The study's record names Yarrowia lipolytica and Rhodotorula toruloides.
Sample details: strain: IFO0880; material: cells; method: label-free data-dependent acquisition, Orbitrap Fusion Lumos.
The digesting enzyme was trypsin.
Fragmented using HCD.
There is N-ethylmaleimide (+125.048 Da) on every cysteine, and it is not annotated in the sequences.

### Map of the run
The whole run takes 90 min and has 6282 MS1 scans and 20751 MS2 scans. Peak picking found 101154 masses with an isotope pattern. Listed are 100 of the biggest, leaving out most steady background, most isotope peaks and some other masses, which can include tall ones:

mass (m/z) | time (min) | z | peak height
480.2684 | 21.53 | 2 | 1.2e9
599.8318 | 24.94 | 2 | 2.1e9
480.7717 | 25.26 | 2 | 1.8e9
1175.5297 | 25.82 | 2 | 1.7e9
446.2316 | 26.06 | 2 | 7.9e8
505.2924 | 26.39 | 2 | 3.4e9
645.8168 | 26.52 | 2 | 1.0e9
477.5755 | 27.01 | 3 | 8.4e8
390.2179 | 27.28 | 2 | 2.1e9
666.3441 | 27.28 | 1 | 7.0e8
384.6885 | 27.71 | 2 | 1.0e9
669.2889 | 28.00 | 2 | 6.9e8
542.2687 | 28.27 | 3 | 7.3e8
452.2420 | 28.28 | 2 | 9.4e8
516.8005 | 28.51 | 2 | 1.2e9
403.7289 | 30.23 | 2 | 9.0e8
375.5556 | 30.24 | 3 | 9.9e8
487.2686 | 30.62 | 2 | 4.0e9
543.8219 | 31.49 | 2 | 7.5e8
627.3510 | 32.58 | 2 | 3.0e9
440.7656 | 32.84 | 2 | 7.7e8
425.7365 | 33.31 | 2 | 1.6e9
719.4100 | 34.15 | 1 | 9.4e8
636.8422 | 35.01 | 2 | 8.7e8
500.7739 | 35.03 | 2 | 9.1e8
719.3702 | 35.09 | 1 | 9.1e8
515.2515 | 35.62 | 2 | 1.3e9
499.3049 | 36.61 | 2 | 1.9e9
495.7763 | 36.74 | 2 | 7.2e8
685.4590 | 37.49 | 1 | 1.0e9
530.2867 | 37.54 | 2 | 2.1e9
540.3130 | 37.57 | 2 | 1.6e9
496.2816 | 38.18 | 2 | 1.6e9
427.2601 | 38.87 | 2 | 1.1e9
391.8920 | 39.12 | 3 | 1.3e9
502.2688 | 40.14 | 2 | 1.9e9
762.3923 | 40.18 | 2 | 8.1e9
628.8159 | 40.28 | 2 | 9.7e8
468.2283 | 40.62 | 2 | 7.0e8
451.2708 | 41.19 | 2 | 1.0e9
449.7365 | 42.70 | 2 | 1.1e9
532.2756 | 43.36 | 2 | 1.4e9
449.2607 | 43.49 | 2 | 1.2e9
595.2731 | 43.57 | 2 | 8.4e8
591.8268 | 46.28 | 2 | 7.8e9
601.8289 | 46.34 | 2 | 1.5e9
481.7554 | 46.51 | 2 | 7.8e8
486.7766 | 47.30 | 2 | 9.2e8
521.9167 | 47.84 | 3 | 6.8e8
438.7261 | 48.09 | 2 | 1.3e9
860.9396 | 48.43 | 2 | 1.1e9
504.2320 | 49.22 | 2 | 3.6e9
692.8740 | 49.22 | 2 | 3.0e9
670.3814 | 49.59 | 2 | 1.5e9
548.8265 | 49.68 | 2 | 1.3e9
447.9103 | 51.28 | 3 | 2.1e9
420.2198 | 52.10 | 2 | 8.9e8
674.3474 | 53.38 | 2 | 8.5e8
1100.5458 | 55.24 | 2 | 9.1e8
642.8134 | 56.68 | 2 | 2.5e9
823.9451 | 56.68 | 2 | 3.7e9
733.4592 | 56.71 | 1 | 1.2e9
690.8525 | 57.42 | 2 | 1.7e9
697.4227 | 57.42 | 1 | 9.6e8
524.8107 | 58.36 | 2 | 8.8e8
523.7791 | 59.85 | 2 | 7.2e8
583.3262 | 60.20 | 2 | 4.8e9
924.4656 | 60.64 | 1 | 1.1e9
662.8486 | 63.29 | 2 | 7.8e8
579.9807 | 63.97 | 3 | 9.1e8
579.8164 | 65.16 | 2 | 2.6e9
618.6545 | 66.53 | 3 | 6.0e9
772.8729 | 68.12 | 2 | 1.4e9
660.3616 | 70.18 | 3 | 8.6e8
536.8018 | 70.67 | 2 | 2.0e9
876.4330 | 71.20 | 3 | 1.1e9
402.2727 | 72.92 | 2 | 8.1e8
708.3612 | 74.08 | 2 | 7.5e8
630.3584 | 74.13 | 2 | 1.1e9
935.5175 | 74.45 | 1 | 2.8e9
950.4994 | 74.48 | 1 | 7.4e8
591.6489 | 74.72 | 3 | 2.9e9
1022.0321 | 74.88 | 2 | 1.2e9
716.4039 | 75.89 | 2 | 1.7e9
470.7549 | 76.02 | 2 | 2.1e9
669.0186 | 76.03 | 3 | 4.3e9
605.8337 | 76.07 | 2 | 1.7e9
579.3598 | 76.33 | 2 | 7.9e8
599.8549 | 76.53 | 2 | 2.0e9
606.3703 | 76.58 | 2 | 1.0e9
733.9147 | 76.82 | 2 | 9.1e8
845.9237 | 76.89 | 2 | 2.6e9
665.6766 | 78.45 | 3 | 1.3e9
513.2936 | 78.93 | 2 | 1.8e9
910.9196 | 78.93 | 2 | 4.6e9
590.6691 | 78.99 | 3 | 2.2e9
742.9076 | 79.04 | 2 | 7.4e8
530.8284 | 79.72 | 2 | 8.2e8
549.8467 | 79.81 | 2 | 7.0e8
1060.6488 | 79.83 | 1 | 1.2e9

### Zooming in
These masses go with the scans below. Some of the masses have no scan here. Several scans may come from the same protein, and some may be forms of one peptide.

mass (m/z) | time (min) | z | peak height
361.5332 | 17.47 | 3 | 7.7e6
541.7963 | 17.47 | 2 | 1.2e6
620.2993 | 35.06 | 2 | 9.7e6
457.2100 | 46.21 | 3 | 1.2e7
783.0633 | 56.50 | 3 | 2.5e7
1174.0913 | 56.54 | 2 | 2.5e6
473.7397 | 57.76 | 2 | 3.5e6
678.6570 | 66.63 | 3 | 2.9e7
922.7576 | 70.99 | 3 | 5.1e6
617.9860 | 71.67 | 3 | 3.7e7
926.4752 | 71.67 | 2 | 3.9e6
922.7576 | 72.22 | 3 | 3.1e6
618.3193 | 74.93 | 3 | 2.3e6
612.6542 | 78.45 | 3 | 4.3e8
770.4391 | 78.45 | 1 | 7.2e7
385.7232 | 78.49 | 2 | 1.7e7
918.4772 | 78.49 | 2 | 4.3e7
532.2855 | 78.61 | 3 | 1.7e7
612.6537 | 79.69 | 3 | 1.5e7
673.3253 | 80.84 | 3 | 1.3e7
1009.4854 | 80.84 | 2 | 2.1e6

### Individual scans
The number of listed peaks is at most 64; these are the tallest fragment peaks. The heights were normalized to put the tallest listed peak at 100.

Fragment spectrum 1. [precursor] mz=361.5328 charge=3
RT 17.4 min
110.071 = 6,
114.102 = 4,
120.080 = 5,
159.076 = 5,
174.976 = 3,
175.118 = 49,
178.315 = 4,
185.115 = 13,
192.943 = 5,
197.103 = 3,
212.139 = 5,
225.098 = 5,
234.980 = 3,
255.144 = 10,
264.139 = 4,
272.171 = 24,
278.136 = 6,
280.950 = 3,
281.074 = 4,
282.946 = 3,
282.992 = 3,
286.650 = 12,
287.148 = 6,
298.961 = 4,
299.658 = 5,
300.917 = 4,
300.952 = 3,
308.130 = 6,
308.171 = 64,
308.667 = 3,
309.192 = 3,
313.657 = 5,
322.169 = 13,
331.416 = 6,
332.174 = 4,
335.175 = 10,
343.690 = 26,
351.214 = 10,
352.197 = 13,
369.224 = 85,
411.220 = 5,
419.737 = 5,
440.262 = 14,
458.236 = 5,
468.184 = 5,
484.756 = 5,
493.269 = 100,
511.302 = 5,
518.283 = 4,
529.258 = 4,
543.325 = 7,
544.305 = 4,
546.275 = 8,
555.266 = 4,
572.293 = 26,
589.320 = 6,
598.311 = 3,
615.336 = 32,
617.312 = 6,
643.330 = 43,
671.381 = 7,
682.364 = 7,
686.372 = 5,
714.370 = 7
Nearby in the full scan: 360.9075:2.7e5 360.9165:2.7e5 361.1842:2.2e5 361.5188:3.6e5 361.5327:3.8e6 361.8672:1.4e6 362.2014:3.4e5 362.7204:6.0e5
Proposed peptide: PFRGNAAPPR
Chance of being right: 0.99
Source protein: BY PROTMAP: gi|472581136|gb|EMS18885.1| pyridoxamine-phosphate oxidase [Rhodosporidium toruloides NP11] gi|647402782|emb|CDR48982.1| RHTO0S22e00584g1_1 [Rhodosporidium toruloides] (FGENESH: predicted gene_15.188, A0A0K3CUT5)
Explained peaks:
imm F 120.080
y1 175.118
y3²⁺ 185.115
y2-NH3 255.144
y2 272.171
b5-NH3²⁺ 278.136
b5²⁺ 286.650
b6-NH3²⁺ 313.657
b6²⁺ 322.169
y3-H2O 351.214
y3-NH3 352.197
y3 369.224
y8-NH3²⁺ 411.220
y8²⁺ 419.737
y4 440.262
y9-NH3²⁺ 484.756
y9²⁺ 493.269
y5 511.302
b5-NH3 555.266
b5 572.293
a6 615.336
b6 643.330
y7 682.364
a7 686.372
b7 714.370

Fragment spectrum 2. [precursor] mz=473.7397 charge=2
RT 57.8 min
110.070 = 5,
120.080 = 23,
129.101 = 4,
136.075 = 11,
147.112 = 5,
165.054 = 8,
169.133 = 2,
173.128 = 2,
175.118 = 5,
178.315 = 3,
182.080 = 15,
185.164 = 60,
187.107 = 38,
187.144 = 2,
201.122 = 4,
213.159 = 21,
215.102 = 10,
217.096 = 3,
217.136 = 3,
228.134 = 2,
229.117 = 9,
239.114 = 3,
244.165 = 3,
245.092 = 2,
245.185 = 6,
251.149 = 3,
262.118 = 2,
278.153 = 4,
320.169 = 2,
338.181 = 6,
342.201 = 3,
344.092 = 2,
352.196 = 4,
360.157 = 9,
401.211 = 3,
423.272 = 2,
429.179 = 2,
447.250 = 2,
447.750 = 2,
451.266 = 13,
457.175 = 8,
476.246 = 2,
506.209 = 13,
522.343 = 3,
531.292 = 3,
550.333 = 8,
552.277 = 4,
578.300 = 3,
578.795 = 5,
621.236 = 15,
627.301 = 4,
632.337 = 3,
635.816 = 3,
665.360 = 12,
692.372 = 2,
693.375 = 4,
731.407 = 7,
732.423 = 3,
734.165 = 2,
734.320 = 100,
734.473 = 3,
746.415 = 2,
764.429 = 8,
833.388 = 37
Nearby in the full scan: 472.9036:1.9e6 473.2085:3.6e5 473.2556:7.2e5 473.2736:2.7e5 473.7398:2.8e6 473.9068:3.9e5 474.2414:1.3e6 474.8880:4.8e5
Proposed peptide: IVIDCMK
Chance of being right: 0.95
Source protein: KRR1 small subunit processome component (FGENESH: predicted gene_1.542, A0A0K3CC05)
Explained peaks:
y1-H2O 129.101
y1 147.112
a2 185.164
int ID-CO 201.122
b2 213.159
int ID 229.117
y2 278.153
int DC 344.092
int IDC 457.175
y3 506.209
y4 621.236
y5 734.320
y6 833.388

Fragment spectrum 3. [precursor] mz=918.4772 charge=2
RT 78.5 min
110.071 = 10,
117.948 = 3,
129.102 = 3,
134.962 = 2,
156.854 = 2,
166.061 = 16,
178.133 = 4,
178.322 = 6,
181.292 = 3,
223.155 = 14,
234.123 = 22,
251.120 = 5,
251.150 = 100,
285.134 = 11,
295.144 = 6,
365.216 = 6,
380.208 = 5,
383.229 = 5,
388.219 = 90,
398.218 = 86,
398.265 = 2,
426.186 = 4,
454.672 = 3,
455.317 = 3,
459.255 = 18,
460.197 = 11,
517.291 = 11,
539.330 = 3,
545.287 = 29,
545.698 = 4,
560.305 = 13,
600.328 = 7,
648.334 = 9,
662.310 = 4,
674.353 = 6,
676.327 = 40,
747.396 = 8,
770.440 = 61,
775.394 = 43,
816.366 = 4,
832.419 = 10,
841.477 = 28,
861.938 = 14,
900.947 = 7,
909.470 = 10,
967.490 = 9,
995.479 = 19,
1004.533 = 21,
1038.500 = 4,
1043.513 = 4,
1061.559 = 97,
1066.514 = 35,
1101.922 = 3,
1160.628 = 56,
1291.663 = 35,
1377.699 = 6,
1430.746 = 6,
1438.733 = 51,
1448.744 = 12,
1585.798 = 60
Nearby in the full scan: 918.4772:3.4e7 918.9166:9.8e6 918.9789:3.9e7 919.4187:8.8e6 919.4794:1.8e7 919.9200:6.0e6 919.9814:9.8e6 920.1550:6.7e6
Proposed peptide: LHFFMVGYAPLTAPGSK
Chance of being right: 0.99
Source protein: Tubulin beta chain (RHTO0S_14e04038g, A0A061BKD4)
Explained peaks:
imm H 110.071
y1-H2O 129.102
a2 223.155
b2 251.150
int HF 285.134
int FF 295.144
b3-H2O 380.208
int APLT 383.229
y4 388.219
b3 398.218
int FFM 426.186
y5 459.255
a4 517.291
b4 545.287
y6 560.305
a5 648.334
b5 676.327
a6 747.396
y8 770.440
b6 775.394
b7 832.419
y9 841.477
y16²⁺ 861.938
parent-H2O²⁺ 909.470
a8 967.490
b8 995.479
y10 1004.533
y11 1061.559
b9 1066.514
y12 1160.628
y13 1291.663
b12 1377.699
y14 1438.733
b13 1448.744
y15 1585.798

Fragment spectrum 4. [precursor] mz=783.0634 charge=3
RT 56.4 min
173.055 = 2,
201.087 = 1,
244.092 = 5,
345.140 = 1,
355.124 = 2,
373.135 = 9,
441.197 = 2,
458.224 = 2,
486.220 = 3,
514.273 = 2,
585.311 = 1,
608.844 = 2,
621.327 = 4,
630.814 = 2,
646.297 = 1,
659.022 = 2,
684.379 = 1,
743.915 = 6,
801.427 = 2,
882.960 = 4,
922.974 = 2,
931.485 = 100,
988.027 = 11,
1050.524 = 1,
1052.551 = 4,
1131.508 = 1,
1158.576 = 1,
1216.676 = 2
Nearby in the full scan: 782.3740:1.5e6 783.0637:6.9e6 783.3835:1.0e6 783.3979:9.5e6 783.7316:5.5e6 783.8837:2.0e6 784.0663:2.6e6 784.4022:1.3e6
Proposed peptide: DGAELPYDNRPPPIQVAPGGQR
Chance of being right: 0.99
Source protein: Amine oxidase (AAT19DRAFT_13959, A0A2T0AA97)
Explained peaks:
b2 173.055
int AE 201.087
b3 244.092
a4 345.140
b4-H2O 355.124
b4 373.135
a5 458.224
b5 486.220
y5 514.273
y6 585.311
y12²⁺ 608.844
int PYDNR 646.297
y7 684.379
y14²⁺ 743.915
y15²⁺ 801.427
y16²⁺ 882.960
y17-NH3²⁺ 922.974
y17²⁺ 931.485
y18²⁺ 988.027
y19²⁺ 1052.551
b10 1131.508
y12 1216.676

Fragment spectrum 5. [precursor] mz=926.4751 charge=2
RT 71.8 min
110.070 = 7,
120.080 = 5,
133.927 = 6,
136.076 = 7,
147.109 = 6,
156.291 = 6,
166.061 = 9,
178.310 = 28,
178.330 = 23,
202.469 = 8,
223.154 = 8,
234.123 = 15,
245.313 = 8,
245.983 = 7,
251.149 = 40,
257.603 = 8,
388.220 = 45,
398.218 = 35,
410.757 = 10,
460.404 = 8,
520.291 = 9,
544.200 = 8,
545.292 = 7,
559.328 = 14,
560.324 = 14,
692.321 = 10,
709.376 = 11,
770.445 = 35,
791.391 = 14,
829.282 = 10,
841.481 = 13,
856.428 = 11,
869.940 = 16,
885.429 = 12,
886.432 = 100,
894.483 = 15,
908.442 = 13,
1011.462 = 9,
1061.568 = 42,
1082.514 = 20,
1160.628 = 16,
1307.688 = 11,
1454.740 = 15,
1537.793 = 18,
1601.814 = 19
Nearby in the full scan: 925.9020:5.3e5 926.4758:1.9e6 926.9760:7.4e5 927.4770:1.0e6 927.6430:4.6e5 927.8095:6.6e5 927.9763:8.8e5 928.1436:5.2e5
Against scan 3, this peptide measures about 16.00 Da heavier. Recurring here: that scan's b2, b3, b4, y4, y8, y9, y11 and y12. Shifted by that mass: that scan's b5 to 692.321, b6 to 791.391, b8 to 1011.462, b9 to 1082.514, y13 to 1307.688.
Proposed peptide: LHFFM(ox)VGYAPLTAPGSK
Chance of being right: 0.99
Source protein: Tubulin beta chain (RHTO0S_14e04038g, A0A061BKD4)
Explained peaks:
imm H 110.070
imm F 120.080
imm Y 136.076
a2 223.154
b2 251.149
y4 388.220
b3 398.218
b4 545.292
b5 692.321
y8 770.445
b6 791.391
y9 841.481
y16²⁺ 869.940
parent-CH4SO²⁺ 894.483
b8 1011.462
y11 1061.568
b9 1082.514
y12 1160.628
y13 1307.688
y14 1454.740
y15 1601.814

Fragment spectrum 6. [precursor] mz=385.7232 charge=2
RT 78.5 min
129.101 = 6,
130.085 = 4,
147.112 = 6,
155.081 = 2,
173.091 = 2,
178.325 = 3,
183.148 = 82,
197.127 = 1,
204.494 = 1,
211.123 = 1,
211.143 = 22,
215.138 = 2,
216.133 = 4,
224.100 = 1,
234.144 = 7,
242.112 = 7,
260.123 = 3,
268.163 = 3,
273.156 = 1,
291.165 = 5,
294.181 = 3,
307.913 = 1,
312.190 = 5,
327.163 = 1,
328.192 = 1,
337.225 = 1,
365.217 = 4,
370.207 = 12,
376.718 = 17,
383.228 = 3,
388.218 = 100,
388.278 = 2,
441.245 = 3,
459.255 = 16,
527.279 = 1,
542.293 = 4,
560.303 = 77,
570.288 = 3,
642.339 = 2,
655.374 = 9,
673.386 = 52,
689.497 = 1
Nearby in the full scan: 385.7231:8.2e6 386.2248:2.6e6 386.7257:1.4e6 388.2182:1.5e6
Against scan 3, the neutral mass is about 1065.51 Da lighter. The two peak together, so the shorter may have broken off the longer in the ion source. Recurring here: scan 3's y4, y5 and y6. Shifted by that mass: that scan's b12 to 312.190 (b3 here), b13 to 383.228 (b4 here).
Proposed peptide: PLTAPGSK
Chance of being right: 0.99
Source protein: Tubulin beta chain (RHTO0S_14e04038g, A0A061BKD4)
Explained peaks:
y1-H2O 129.101
y1-NH3 130.085
y1 147.112
int PG 155.081
int TA 173.091
a2 183.148
int LT-H2O 197.127
b2 211.143
int LT 215.138
y2-H2O 216.133
int PGS-H2O 224.100
y2 234.144
int PGS 242.112
y3-H2O 273.156
y3 291.165
b3-H2O 294.181
b3 312.190
int TAPG 327.163
y7-H2O²⁺ 328.192
b4-H2O 365.217
y4-H2O 370.207
parent-H2O²⁺ 376.718
b4 383.228
y4 388.218
y5-H2O 441.245
y5 459.255
y6-H2O 542.293
y6 560.303
y7-H2O 655.374
y7 673.386

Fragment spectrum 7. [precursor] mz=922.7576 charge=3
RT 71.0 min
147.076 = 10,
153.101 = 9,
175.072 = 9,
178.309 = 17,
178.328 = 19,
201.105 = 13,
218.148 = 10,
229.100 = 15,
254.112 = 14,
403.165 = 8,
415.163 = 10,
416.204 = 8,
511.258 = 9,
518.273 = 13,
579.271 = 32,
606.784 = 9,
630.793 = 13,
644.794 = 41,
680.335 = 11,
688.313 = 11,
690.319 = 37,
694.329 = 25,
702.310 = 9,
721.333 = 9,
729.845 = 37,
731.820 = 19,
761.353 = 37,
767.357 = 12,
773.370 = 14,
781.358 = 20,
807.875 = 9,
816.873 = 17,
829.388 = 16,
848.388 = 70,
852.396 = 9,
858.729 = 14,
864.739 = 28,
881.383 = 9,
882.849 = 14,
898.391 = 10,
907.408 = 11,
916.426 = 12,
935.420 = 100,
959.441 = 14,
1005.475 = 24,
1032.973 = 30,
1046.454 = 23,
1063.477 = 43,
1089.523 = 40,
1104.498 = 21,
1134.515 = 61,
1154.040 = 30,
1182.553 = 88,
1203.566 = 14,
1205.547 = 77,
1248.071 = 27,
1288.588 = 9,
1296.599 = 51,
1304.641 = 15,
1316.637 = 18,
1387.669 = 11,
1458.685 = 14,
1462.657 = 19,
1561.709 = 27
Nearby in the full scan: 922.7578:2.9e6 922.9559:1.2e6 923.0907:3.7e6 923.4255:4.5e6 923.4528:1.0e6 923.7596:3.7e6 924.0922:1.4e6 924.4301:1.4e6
Proposed peptide: SSPMGELFRPDNMVAAQSSAGN(deam)NWAK
Chance of being right: 0.95
Source protein: Tubulin beta chain (RHTO0S_14e04038g, A0A061BKD4)
Explained peaks:
a2 147.076
b2 175.072
int PM-CO 201.105
y2 218.148
int PM 229.100
b3-H2O 254.112
b4 403.165
int PMGE 415.163
y4 518.273
y6 690.319
b7 702.310
b13²⁺ 731.820
y7 761.353
b14²⁺ 781.358
b15-H2O²⁺ 807.875
b15²⁺ 816.873
y8 848.388
b16²⁺ 852.396
y24³⁺ 864.739
y17²⁺ 881.383
b17-H2O²⁺ 907.408
b17²⁺ 916.426
y9 935.420
y18²⁺ 959.441
b9 1005.475
y19²⁺ 1032.973
y10-NH3 1046.454
y10 1063.477
y20²⁺ 1089.523
y11 1134.515
y21²⁺ 1154.040
y22²⁺ 1182.553
y12 1205.547
y23²⁺ 1248.071
y24²⁺ 1296.599
b13 1462.657
b14 1561.709

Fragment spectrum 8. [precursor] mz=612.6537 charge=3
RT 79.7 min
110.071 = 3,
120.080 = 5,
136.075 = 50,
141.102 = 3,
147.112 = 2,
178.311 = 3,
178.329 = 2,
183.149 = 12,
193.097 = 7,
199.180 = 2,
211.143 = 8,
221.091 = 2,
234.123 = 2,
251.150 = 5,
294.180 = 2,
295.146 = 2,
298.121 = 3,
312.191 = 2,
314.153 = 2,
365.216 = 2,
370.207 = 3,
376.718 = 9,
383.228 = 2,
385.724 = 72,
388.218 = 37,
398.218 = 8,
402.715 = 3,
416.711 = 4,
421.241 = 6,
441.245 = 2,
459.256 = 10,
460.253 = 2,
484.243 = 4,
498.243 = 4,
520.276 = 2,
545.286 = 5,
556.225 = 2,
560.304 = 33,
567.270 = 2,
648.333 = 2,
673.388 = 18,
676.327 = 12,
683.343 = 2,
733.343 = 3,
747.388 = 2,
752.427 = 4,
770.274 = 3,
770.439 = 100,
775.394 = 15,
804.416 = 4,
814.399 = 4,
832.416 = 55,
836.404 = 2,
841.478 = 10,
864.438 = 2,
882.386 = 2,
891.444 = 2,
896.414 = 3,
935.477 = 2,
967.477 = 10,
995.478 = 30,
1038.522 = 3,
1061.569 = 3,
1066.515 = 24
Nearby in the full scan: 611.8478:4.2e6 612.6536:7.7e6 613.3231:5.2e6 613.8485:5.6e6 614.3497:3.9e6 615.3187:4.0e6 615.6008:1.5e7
The same neutral mass as scan 3, in a different charge state. The peaks in common include scan 3's b8, b9, y4, y5, y6, y8, y9 and y11.
Proposed peptide: LHFFMVGYAPLTAPGSK
Chance of being right: 0.99
Source protein: Tubulin beta chain (RHTO0S_14e04038g, A0A061BKD4)
Explained peaks:
imm H 110.071
imm F 120.080
imm Y 136.075
y1 147.112
int PL-CO 183.149
int GY-CO 193.097
int PL 211.143
int GY 221.091
b2 251.150
int PLT-H2O 294.180
int FF 295.146
int PLT 312.191
y4-H2O 370.207
y8-H2O²⁺ 376.718
int APLT 383.228
y8²⁺ 385.724
y4 388.218
b3 398.218
b7²⁺ 416.711
y9²⁺ 421.241
y5-H2O 441.245
y5 459.256
b8²⁺ 498.243
b4 545.286
y6 560.304
a5 648.333
y7 673.388
b5 676.327
y8-H2O 752.427
y8 770.439
b6 775.394
a7 804.416
b7-H2O 814.399
b7 832.416
y9 841.478
b8 995.478
a9 1038.522
y11 1061.569
b9 1066.515

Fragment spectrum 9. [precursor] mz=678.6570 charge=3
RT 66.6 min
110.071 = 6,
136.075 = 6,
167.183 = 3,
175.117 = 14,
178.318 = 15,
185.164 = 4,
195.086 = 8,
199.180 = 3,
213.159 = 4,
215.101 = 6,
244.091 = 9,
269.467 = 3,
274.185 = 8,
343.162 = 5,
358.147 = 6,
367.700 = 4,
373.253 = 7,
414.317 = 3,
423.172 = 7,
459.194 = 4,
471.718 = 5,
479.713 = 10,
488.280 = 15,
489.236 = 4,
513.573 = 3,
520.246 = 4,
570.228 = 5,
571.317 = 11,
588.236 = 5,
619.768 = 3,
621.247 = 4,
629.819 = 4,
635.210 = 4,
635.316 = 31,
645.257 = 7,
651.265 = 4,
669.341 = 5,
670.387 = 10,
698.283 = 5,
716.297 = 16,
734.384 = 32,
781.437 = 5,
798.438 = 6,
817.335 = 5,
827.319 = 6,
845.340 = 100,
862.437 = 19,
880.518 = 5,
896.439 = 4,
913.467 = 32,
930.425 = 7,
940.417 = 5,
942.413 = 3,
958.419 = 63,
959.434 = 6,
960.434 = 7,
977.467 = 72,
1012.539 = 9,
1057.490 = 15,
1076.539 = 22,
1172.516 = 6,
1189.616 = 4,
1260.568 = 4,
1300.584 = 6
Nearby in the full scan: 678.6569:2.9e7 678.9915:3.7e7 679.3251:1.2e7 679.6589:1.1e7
Proposed peptide: GHYTEGAELVDQVM(ox)DVVR
Chance of being right: 0.99
Source protein: Tubulin beta chain (RHTO0S_14e04038g, A0A061BKD4)
Explained peaks:
imm H 110.071
imm Y 136.075
y1 175.117
int LV-CO 185.164
b2 195.086
int LV 213.159
int VD 215.101
int DQ 244.091
y2 274.185
int VDQ 343.162
b3 358.147
y6²⁺ 367.700
y3 373.253
b8²⁺ 423.172
b4 459.194
b9²⁺ 479.713
y4 488.280
y8²⁺ 489.236
b10-H2O²⁺ 520.246
b5-H2O 570.228
y5-CH4SO 571.317
b5 588.236
y5 635.316
b6 645.257
y6-CH4SO 670.387
b7-H2O 698.283
b7 716.297
y6 734.384
y7-CH4SO 798.438
b8-H2O 827.319
b8 845.340
y7 862.437
y8-CH4SO 913.467
b17²⁺ 930.425
b9-H2O 940.417
b9 958.419
y8-NH3 960.434
y8 977.467
y9-CH4SO 1012.539
b10 1057.490
y9 1076.539
b11 1172.516
y10 1189.616
b12 1300.584

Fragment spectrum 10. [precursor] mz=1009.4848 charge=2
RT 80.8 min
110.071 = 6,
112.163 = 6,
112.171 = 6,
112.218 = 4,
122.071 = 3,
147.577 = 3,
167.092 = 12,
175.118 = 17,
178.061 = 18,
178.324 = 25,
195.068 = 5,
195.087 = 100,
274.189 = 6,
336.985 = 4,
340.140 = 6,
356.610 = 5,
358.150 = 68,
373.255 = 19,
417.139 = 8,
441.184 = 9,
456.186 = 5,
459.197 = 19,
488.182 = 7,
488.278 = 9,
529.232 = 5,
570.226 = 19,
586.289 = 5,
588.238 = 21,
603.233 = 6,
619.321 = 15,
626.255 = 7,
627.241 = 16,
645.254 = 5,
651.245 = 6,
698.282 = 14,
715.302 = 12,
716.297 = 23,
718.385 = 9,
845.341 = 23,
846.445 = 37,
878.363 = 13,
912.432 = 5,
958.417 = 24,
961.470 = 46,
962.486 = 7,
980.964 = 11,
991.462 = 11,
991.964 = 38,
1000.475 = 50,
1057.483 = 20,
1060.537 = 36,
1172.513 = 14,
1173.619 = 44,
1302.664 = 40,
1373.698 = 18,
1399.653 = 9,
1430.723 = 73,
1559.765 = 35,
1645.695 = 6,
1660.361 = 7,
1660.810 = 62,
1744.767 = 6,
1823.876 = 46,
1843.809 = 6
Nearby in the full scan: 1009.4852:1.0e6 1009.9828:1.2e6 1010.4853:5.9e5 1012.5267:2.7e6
Relative to scan 9, the neutral mass is about 15.99 Da lighter. The peaks in common include scan 9's b8, b9, b10, b11, y1, y2, y3 and y4. Moved by the same mass: scan 9's y5 to 619.321, y6 to 718.385, y7 to 846.445, y8 to 961.470, y9 to 1060.537.
Proposed peptide: GHYTEGAELVDQVMDVVR
Chance of being right: 0.99
Source protein: Tubulin beta chain (RHTO0S_14e04038g, A0A061BKD4)
Explained peaks:
imm H 110.071
a2 167.092
y1 175.118
b2 195.087
y2 274.189
b3-H2O 340.140
b3 358.150
y3 373.255
b4-H2O 441.184
b4 459.197
y4 488.278
b5-H2O 570.226
b5 588.238
y5 619.321
b6-H2O 627.241
b6 645.254
b7-H2O 698.282
b7 716.297
y6 718.385
b8 845.341
y7 846.445
y16²⁺ 912.432
b9 958.417
y8 961.470
y17²⁺ 980.964
parent-H2O²⁺ 1000.475
b10 1057.483
y9 1060.537
b11 1172.513
y10 1173.619
y11 1302.664
y12 1373.698
b13 1399.653
y13 1430.723
y14 1559.765
b15 1645.695
y15 1660.810
b16 1744.767
y16 1823.876
b17 1843.809

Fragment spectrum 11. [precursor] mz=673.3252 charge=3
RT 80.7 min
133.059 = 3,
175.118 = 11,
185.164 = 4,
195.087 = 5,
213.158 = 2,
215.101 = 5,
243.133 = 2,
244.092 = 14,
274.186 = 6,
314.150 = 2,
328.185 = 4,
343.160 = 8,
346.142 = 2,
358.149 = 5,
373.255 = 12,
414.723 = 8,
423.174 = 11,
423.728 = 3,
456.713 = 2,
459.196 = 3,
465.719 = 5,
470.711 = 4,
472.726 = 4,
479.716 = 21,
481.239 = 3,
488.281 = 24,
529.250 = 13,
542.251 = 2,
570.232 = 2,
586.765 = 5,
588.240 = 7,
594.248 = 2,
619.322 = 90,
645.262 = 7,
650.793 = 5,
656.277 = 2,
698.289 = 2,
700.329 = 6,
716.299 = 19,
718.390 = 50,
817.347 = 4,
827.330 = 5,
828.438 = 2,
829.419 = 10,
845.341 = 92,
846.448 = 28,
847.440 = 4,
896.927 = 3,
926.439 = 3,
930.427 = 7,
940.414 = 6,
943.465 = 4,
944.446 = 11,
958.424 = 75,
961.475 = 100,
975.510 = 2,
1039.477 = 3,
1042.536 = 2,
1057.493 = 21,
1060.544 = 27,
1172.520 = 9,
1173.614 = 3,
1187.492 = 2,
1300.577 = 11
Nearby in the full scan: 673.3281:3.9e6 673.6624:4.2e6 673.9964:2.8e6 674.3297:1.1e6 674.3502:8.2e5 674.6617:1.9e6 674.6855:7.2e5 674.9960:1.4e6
Same neutral mass as scan 10, at another charge and at about the same time. The peaks in common include that scan's y2, y3, y4, y5, y6, y7, y8 and y9.
Proposed peptide: GHYTEGAELVDQVMDVVR
Chance of being right: 0.99
Source protein: Tubulin beta chain (RHTO0S_14e04038g, A0A061BKD4)
Explained peaks:
y1 175.118
int LV-CO 185.164
b2 195.087
int LV 213.158
int VD 215.101
int EL 243.133
int DQ 244.092
y2 274.186
int LVD 328.185
int VDQ 343.160
int VMD 346.142
b3 358.149
y3 373.255
y7-H2O²⁺ 414.723
b8²⁺ 423.174
y7²⁺ 423.728
b4 459.196
b9-H2O²⁺ 470.711
y8-NH3²⁺ 472.726
b9²⁺ 479.716
y8²⁺ 481.239
y4 488.281
b10²⁺ 529.250
b5-H2O 570.232
b11²⁺ 586.765
b5 588.240
y5 619.322
b6 645.262
b12²⁺ 650.793
b7-H2O 698.289
b13²⁺ 700.329
b7 716.299
y6 718.390
a8 817.347
b8-H2O 827.330
y7-H2O 828.438
y7-NH3 829.419
b8 845.341
y7 846.448
a9 930.427
b9-H2O 940.414
y8-H2O 943.465
y8-NH3 944.446
b9 958.424
y8 961.475
b10-H2O 1039.477
y9-H2O 1042.536
b10 1057.493
y9 1060.544
b11 1172.520
b12 1300.577

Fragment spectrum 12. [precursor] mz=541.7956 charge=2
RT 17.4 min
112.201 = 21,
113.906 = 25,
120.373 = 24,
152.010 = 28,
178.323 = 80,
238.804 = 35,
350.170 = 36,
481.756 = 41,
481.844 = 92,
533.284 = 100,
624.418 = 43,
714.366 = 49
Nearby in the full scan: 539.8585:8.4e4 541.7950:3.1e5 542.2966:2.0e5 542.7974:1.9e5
Proposed peptide: PFRGNAAPPR
Chance of being right: 0.60
Source protein: BY PROTMAP: gi|472581136|gb|EMS18885.1| pyridoxamine-phosphate oxidase [Rhodosporidium toruloides NP11] gi|647402782|emb|CDR48982.1| RHTO0S22e00584g1_1 [Rhodosporidium toruloides] (FGENESH: predicted gene_15.188, A0A0K3CUT5), if the peptide is right
Explained peaks:
parent-NH3²⁺ 533.284
b7 714.366

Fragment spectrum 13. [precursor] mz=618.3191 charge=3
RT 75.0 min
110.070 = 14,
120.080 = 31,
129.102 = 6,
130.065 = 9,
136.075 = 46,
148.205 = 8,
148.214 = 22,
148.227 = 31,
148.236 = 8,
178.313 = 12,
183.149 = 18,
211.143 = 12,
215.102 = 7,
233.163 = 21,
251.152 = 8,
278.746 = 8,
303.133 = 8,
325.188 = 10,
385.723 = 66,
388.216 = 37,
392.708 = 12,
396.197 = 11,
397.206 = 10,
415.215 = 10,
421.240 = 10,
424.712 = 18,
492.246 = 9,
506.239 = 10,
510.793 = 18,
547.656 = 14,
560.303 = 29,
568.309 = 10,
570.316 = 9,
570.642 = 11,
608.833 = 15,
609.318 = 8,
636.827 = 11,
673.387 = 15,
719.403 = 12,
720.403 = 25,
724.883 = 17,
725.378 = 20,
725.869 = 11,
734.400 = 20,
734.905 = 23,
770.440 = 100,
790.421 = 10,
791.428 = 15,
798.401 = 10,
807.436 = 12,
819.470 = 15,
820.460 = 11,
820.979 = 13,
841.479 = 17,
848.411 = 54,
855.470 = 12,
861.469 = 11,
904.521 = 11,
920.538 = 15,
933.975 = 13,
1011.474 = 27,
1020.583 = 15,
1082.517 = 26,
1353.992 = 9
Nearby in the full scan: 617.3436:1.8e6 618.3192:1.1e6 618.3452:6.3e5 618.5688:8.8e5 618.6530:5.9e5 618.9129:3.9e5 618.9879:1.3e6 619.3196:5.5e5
Proposed peptide: LHFFM(ox)VGYAPLTAPGSK as its M+1 isotope
Chance of being right: 0.98
Source protein: Tubulin beta chain (RHTO0S_14e04038g, A0A061BKD4)
Explained peaks:
imm H 110.070
imm F 120.080
y1-H2O 129.102
imm Y 136.075
int PL-CO 183.149
int PL 211.143
b2 251.152
y8²⁺ 385.723
y4 388.216
b6²⁺ 396.197
y9²⁺ 421.240
b7²⁺ 424.712
b8²⁺ 506.239
y6 560.303
y7 673.387
y8 770.440
y9 841.479
b7 848.411
b8 1011.474
b9 1082.517

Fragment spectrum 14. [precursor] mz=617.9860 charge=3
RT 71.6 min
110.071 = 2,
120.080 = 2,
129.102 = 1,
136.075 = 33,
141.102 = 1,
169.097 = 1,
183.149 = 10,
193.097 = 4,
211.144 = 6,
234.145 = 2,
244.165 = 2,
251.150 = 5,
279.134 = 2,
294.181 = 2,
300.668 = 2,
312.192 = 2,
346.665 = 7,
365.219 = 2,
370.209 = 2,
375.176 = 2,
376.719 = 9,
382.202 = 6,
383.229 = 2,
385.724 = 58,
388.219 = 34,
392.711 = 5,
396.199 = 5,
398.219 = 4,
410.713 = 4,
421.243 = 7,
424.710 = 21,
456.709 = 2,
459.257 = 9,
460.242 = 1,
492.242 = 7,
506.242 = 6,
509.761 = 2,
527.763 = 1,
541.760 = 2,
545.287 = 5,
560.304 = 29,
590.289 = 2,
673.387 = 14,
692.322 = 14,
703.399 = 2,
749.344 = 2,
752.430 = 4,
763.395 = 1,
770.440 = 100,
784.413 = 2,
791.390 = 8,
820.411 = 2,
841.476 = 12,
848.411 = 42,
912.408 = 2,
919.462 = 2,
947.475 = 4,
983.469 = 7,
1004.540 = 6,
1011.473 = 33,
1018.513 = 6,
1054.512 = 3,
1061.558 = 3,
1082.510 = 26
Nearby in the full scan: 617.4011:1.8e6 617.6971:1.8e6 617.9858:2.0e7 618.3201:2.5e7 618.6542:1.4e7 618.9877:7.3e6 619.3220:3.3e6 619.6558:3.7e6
The same neutral mass as scan 5, in a different charge state and at about the same time. The peaks in common include that scan's b5, b6, b8, b9, y4, y8, y9 and y11.
Proposed peptide: LHFFM(ox)VGYAPLTAPGSK
Chance of being right: 0.99
Source protein: Tubulin beta chain (RHTO0S_14e04038g, A0A061BKD4)
Explained peaks:
imm H 110.071
imm F 120.080
y1-H2O 129.102
imm Y 136.075
int AP-CO 141.102
int AP 169.097
int PL-CO 183.149
int PL 211.144
y2 234.145
b2 251.150
int PLT-H2O 294.181
int PLT 312.192
b5²⁺ 346.665
y4-H2O 370.209
y8-H2O²⁺ 376.719
int APLT 383.229
y8²⁺ 385.724
y4 388.219
b6²⁺ 396.199
b3 398.219
y9²⁺ 421.243
b7²⁺ 424.710
y5 459.257
b8²⁺ 506.242
b9²⁺ 541.760
b4 545.287
y6 560.304
b10²⁺ 590.289
y7 673.387
b5 692.322
y8-H2O 752.430
a6 763.395
y8 770.440
b7-CH4SO 784.413
b6 791.390
y9 841.476
b7 848.411
b8-CH4SO 947.475
y10 1004.540
b8 1011.473
b9-CH4SO 1018.513
a9 1054.512
y11 1061.558
b9 1082.510

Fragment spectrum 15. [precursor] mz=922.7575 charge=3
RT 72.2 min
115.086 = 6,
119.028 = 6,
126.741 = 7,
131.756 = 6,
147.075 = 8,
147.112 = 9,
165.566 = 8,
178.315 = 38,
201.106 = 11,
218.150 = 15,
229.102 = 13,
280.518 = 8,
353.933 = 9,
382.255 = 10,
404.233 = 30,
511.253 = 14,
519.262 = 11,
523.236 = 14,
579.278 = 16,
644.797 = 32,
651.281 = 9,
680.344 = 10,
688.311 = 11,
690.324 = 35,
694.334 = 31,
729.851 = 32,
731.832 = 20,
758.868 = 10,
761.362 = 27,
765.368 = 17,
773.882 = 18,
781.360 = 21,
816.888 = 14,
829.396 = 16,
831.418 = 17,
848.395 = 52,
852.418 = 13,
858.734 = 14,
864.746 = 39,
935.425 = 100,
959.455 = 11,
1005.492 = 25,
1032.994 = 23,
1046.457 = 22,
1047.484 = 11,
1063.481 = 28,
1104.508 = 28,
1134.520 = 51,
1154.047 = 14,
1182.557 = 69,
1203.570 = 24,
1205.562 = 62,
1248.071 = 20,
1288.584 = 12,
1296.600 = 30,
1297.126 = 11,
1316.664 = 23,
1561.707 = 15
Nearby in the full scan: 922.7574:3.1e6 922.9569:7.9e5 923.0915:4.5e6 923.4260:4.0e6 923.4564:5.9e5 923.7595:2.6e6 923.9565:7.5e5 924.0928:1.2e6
The same precursor as scan 7. A modification may sit on another residue here, which would move the fragments between the two sites. Recurring here: scan 7's y12, y18²⁺, y19²⁺, y21²⁺, y22²⁺, y23²⁺, y24²⁺ and y24³⁺.
Proposed peptide: SSPMGELFRPDNMVAAQSSAGNN(deam)WAK
Chance of being right: 0.90
Alternative assignments: SSPMGELFRPDNMVAAQSSAGN(deam)NWAK (0.05)
The peaks do not settle the modification site.
Source protein: Tubulin beta chain (RHTO0S_14e04038g, A0A061BKD4)
Explained peaks, taking the likeliest candidate:
a2 147.075
y1 147.112
int PM-CO 201.106
y2 218.150
int PM 229.102
y3 404.233
y4 519.262
y10-H2O²⁺ 523.236
y6 690.324
b13²⁺ 731.832
y7 761.362
b14²⁺ 781.360
b15²⁺ 816.888
y8 848.395
y24³⁺ 864.746
y9 935.425
y18²⁺ 959.455
b9 1005.492
y19²⁺ 1032.994
y10-NH3 1046.457
y10 1063.481
y11 1134.520
y21²⁺ 1154.047
y22²⁺ 1182.557
y12 1205.562
y23²⁺ 1248.071
y24²⁺ 1296.600
b14 1561.707

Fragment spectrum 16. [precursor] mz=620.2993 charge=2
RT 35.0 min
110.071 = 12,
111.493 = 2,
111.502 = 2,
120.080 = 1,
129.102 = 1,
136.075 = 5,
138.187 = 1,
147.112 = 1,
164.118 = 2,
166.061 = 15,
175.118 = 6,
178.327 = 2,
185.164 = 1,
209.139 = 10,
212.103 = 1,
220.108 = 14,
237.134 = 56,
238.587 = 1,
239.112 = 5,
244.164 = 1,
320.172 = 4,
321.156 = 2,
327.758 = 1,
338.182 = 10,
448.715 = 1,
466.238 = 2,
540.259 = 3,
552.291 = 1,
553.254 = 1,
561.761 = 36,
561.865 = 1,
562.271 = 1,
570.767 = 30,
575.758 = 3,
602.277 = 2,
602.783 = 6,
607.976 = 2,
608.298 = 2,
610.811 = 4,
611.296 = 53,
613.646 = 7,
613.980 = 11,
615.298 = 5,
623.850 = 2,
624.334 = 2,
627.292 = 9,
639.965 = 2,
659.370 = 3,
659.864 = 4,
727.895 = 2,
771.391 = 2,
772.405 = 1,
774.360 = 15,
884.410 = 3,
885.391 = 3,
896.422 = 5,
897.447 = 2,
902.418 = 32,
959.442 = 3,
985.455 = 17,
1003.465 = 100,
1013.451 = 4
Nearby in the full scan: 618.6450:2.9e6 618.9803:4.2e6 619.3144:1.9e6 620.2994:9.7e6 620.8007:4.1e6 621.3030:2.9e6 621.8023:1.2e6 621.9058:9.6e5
Proposed peptide: VHTQFSAM(ox)FR
Chance of being right: 0.65
Alternative assignments: VHTQFSAMYR (0.25)
Another sequence also explains some of the peaks.
Source protein: a variant or close relative of Tubulin beta chain (RHTO0S_14e04038g, A0A061BKD4), if the peptide is right
Explained peaks, taking the likeliest candidate:
imm H 110.071
imm F 120.080
y1 175.118
a2 209.139
b2 237.134
int HT 239.112
b3-H2O 320.172
b3 338.182
b4 466.238
y4 540.259
y9-H2O²⁺ 561.761
y9²⁺ 570.767
parent-H2O²⁺ 611.296
y5 627.292
y6 774.360
y7-H2O 884.410
y7-NH3 885.391
y7 902.418
y8-H2O 985.455
y8 1003.465

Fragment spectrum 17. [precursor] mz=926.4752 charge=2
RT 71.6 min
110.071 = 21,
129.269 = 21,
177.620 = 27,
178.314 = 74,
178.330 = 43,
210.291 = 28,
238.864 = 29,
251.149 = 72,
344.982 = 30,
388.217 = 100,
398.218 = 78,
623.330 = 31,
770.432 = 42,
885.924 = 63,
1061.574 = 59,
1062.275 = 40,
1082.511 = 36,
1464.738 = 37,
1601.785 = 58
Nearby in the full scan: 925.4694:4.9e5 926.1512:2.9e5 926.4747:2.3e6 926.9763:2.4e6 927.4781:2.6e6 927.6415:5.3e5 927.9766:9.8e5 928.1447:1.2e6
The same precursor as scan 5 and at about the same time. The peaks in common include that scan's b2, b3, b9, y4, y8, y11 and y15.
Proposed peptide: LHFFM(ox)VGYAPLTAPGSK
Chance of being right: 0.90
Source protein: Tubulin beta chain (RHTO0S_14e04038g, A0A061BKD4)
Explained peaks:
imm H 110.071
b2 251.149
y4 388.217
b3 398.218
y8 770.432
y11 1061.574
b9 1082.511
b13 1464.738
y15 1601.785

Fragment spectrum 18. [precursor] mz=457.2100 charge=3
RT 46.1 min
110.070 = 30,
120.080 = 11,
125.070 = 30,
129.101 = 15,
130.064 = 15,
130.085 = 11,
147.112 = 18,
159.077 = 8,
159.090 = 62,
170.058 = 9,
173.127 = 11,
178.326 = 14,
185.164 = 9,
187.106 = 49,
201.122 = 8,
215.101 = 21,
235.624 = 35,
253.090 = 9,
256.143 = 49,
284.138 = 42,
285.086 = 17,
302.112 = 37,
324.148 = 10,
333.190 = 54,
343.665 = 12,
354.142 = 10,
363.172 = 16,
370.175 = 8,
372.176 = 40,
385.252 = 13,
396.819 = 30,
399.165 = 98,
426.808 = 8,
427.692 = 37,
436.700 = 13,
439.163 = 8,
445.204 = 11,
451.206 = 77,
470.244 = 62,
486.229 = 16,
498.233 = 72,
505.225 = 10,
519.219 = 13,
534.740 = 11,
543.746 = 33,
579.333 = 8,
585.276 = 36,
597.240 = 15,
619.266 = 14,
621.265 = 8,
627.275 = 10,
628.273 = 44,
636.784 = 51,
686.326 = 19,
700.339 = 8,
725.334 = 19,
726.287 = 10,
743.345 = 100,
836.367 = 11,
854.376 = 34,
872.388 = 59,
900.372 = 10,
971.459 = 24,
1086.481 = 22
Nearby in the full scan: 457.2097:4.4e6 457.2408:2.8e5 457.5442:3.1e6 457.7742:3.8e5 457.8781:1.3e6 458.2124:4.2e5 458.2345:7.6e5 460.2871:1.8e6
Proposed peptide: PWDVEGTDHWK
Chance of being right: 0.99
Source protein: KRR1 small subunit processome component (FGENESH: predicted gene_1.542, A0A0K3CC05)
Explained peaks:
imm H 110.070
y1-H2O 129.101
y1-NH3 130.085
y1 147.112
int GT 159.077
imm W 159.090
int DV-CO 187.106
int DV 215.101
int DH 253.090
a2 256.143
b2 284.138
int WD 302.112
y2 333.190
y5²⁺ 343.665
int TDH 354.142
y6-H2O²⁺ 363.172
y6²⁺ 372.176
b3 399.165
y7-H2O²⁺ 427.692
y7²⁺ 436.700
parent-H2O³⁺ 451.206
y3 470.244
y8²⁺ 486.229
b4 498.233
b9²⁺ 519.219
y9-H2O²⁺ 534.740
y9²⁺ 543.746
y4 585.276
b5 627.275
y10-NH3²⁺ 628.273
y10²⁺ 636.784
y5 686.326
y6-H2O 725.334
y6 743.345
y7-H2O 854.376
y7 872.388
b8 900.372
y8 971.459
y9 1086.481

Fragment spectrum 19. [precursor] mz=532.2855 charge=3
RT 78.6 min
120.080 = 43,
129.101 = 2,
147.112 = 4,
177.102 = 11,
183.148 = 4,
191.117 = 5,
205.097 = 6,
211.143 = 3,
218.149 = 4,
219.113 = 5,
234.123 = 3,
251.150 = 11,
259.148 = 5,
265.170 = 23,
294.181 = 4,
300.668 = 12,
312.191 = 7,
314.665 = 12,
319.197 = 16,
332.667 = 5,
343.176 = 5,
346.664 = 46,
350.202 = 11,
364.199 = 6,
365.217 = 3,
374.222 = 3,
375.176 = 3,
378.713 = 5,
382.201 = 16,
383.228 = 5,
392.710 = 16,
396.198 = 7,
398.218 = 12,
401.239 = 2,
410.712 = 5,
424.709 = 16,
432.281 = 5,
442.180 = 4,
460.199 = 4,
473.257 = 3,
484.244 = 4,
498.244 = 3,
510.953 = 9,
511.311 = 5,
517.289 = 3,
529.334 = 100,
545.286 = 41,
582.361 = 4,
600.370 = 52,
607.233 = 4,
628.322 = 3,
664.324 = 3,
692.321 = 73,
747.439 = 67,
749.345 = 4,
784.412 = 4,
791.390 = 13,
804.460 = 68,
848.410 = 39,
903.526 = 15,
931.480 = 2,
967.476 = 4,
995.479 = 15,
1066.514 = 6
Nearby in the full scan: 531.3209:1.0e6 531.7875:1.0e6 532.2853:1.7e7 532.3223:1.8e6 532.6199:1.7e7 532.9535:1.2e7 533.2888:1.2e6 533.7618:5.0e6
Proposed peptide: LHFFM(ox)VGFAPLTAK
Chance of being right: 0.99
Source protein: a variant or close relative of Tubulin beta chain (RHTO0S_14e04038g, A0A061BKD4)
Explained peaks:
imm F 120.080
y1-H2O 129.101
y1 147.112
int GF-CO 177.102
int PL-CO 183.148
int FA-CO 191.117
int GF 205.097
int PL 211.143
y2 218.149
int FA 219.113
b2 251.150
y5²⁺ 265.170
int PLT-H2O 294.181
int PLT 312.191
y3 319.197
b5²⁺ 346.664
y7-H2O²⁺ 365.217
y7²⁺ 374.222
int APLT 383.228
b6²⁺ 396.198
b3 398.218
b7²⁺ 424.709
y4 432.281
int FFM(ox) 442.180
b8²⁺ 498.244
parent-CH4SO³⁺ 510.953
a4 517.289
y5 529.334
b4 545.286
y6-H2O 582.361
y6 600.370
b5-CH4SO 628.322
a5 664.324
b5 692.321
y7 747.439
b7-CH4SO 784.412
b6 791.390
y8 804.460
b7 848.410
y9 903.526
b8-CH4SO 931.480
b8 995.479
b9 1066.514

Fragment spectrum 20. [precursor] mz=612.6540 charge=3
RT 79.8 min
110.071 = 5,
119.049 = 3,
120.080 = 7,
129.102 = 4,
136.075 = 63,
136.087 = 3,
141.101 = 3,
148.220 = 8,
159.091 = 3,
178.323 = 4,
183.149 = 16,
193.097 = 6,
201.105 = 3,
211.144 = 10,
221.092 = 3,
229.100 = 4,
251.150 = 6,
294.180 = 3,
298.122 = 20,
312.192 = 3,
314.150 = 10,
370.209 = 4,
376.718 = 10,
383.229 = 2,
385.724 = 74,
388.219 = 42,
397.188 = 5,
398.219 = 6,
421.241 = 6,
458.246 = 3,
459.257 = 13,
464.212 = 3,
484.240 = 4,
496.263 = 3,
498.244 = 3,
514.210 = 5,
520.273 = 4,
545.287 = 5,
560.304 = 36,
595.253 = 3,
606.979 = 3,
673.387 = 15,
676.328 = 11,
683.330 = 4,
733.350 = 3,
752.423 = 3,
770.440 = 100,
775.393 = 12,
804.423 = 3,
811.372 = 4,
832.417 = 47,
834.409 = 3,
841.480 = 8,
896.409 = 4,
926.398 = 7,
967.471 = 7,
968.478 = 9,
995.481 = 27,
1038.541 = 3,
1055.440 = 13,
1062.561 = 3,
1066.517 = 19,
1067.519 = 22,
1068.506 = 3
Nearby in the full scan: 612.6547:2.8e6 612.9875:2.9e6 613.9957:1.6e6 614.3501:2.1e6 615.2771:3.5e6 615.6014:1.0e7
Same neutral mass as scan 3, in a different charge state. The peaks in common include scan 3's b7, b8, b9, y4, y5, y6, y8 and y9.
Proposed peptide: LHFFMVGYAPLTAPGSK
Chance of being right: 0.99
Source protein: Tubulin beta chain (RHTO0S_14e04038g, A0A061BKD4)
Explained peaks:
imm H 110.071
imm F 120.080
y1-H2O 129.102
imm Y 136.075
int PL-CO 183.149
int GY-CO 193.097
int PL 211.144
int GY 221.092
b2 251.150
int PLT-H2O 294.180
int PLT 312.192
y4-H2O 370.209
y8-H2O²⁺ 376.718
int APLT 383.229
y8²⁺ 385.724
y4 388.219
b3 398.219
y9²⁺ 421.241
y5 459.257
b8²⁺ 498.244
b4 545.287
y6 560.304
parent-NH3³⁺ 606.979
y7 673.387
b5 676.328
y8-H2O 752.423
y8 770.440
b6 775.393
a7 804.423
b7 832.417
y9 841.480
b8 995.481
b9 1066.517
b9+i 1067.519

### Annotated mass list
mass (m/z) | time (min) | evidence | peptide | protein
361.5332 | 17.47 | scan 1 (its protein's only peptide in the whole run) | PFRGNAAPPR | BY PROTMAP: gi|472581136|gb|EMS18885.1| pyridoxamine-phosphate oxidase [Rhodosporidium toruloides NP11] gi|647402782|emb|CDR48982.1| RHTO0S22e00584g1_1 [Rhodosporidium toruloides] (A0A0K3CUT5) (rests on one peptide)
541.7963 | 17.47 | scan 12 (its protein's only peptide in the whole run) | PFRGNAAPPR (uncertain) | BY PROTMAP: gi|472581136|gb|EMS18885.1| pyridoxamine-phosphate oxidase [Rhodosporidium toruloides NP11] gi|647402782|emb|CDR48982.1| RHTO0S22e00584g1_1 [Rhodosporidium toruloides] (A0A0K3CUT5), if the peptide is right (rests on one peptide)
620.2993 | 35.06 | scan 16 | VHTQFSAM(ox)FR (uncertain) | a variant or close relative of Tubulin beta chain (A0A061BKD4), if the peptide is right
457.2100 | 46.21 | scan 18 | PWDVEGTDHWK | KRR1 small subunit processome component (A0A0K3CC05)
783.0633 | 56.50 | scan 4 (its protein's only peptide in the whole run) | DGAELPYDNRPPPIQVAPGGQR | Amine oxidase (A0A2T0AA97) (rests on one peptide)
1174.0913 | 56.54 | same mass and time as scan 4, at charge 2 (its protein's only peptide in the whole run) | DGAELPYDNRPPPIQVAPGGQR | Amine oxidase (A0A2T0AA97) (rests on one peptide)
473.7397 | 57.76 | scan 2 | IVIDCMK | KRR1 small subunit processome component (A0A0K3CC05)
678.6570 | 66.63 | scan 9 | GHYTEGAELVDQVM(ox)DVVR | Tubulin beta chain (A0A061BKD4)
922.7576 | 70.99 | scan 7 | SSPMGELFRPDNMVAAQSSAGN(deam)NWAK | Tubulin beta chain (A0A061BKD4)
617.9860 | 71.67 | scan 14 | LHFFM(ox)VGYAPLTAPGSK | Tubulin beta chain (A0A061BKD4)
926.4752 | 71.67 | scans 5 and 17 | LHFFM(ox)VGYAPLTAPGSK | Tubulin beta chain (A0A061BKD4)
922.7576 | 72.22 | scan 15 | SSPMGELFRPDNMVAAQSSAGNN(deam)WAK (site uncertain) | Tubulin beta chain (A0A061BKD4)
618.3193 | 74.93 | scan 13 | LHFFM(ox)VGYAPLTAPGSK as its M+1 isotope | Tubulin beta chain (A0A061BKD4)
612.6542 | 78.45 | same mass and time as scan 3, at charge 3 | LHFFMVGYAPLTAPGSK | Tubulin beta chain (A0A061BKD4)
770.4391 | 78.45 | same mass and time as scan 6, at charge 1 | PLTAPGSK | Tubulin beta chain (A0A061BKD4)
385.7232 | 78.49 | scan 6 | PLTAPGSK | Tubulin beta chain (A0A061BKD4)
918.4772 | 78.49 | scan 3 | LHFFMVGYAPLTAPGSK | Tubulin beta chain (A0A061BKD4)
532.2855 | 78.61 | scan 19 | LHFFM(ox)VGFAPLTAK | a variant or close relative of Tubulin beta chain (A0A061BKD4)
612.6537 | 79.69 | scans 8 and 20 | LHFFMVGYAPLTAPGSK | Tubulin beta chain (A0A061BKD4)
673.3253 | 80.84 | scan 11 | GHYTEGAELVDQVMDVVR | Tubulin beta chain (A0A061BKD4)
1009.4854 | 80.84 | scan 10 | GHYTEGAELVDQVMDVVR | Tubulin beta chain (A0A061BKD4)

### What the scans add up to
- Scans 2 and 18: 2 peptides of KRR1 small subunit processome component (FGENESH: predicted gene_1.542, A0A0K3CC05). These scans cover residues 48-58 and 222-228 of its 394 residues.
- Scans 3, 5, 6, 7, 8, 9, 10, 11, 13, 14, 15, 17, 19 and 20: 5 peptides of Tubulin beta chain (RHTO0S_14e04038g, A0A061BKD4) or of its close relatives. Scan 16 may belong here too.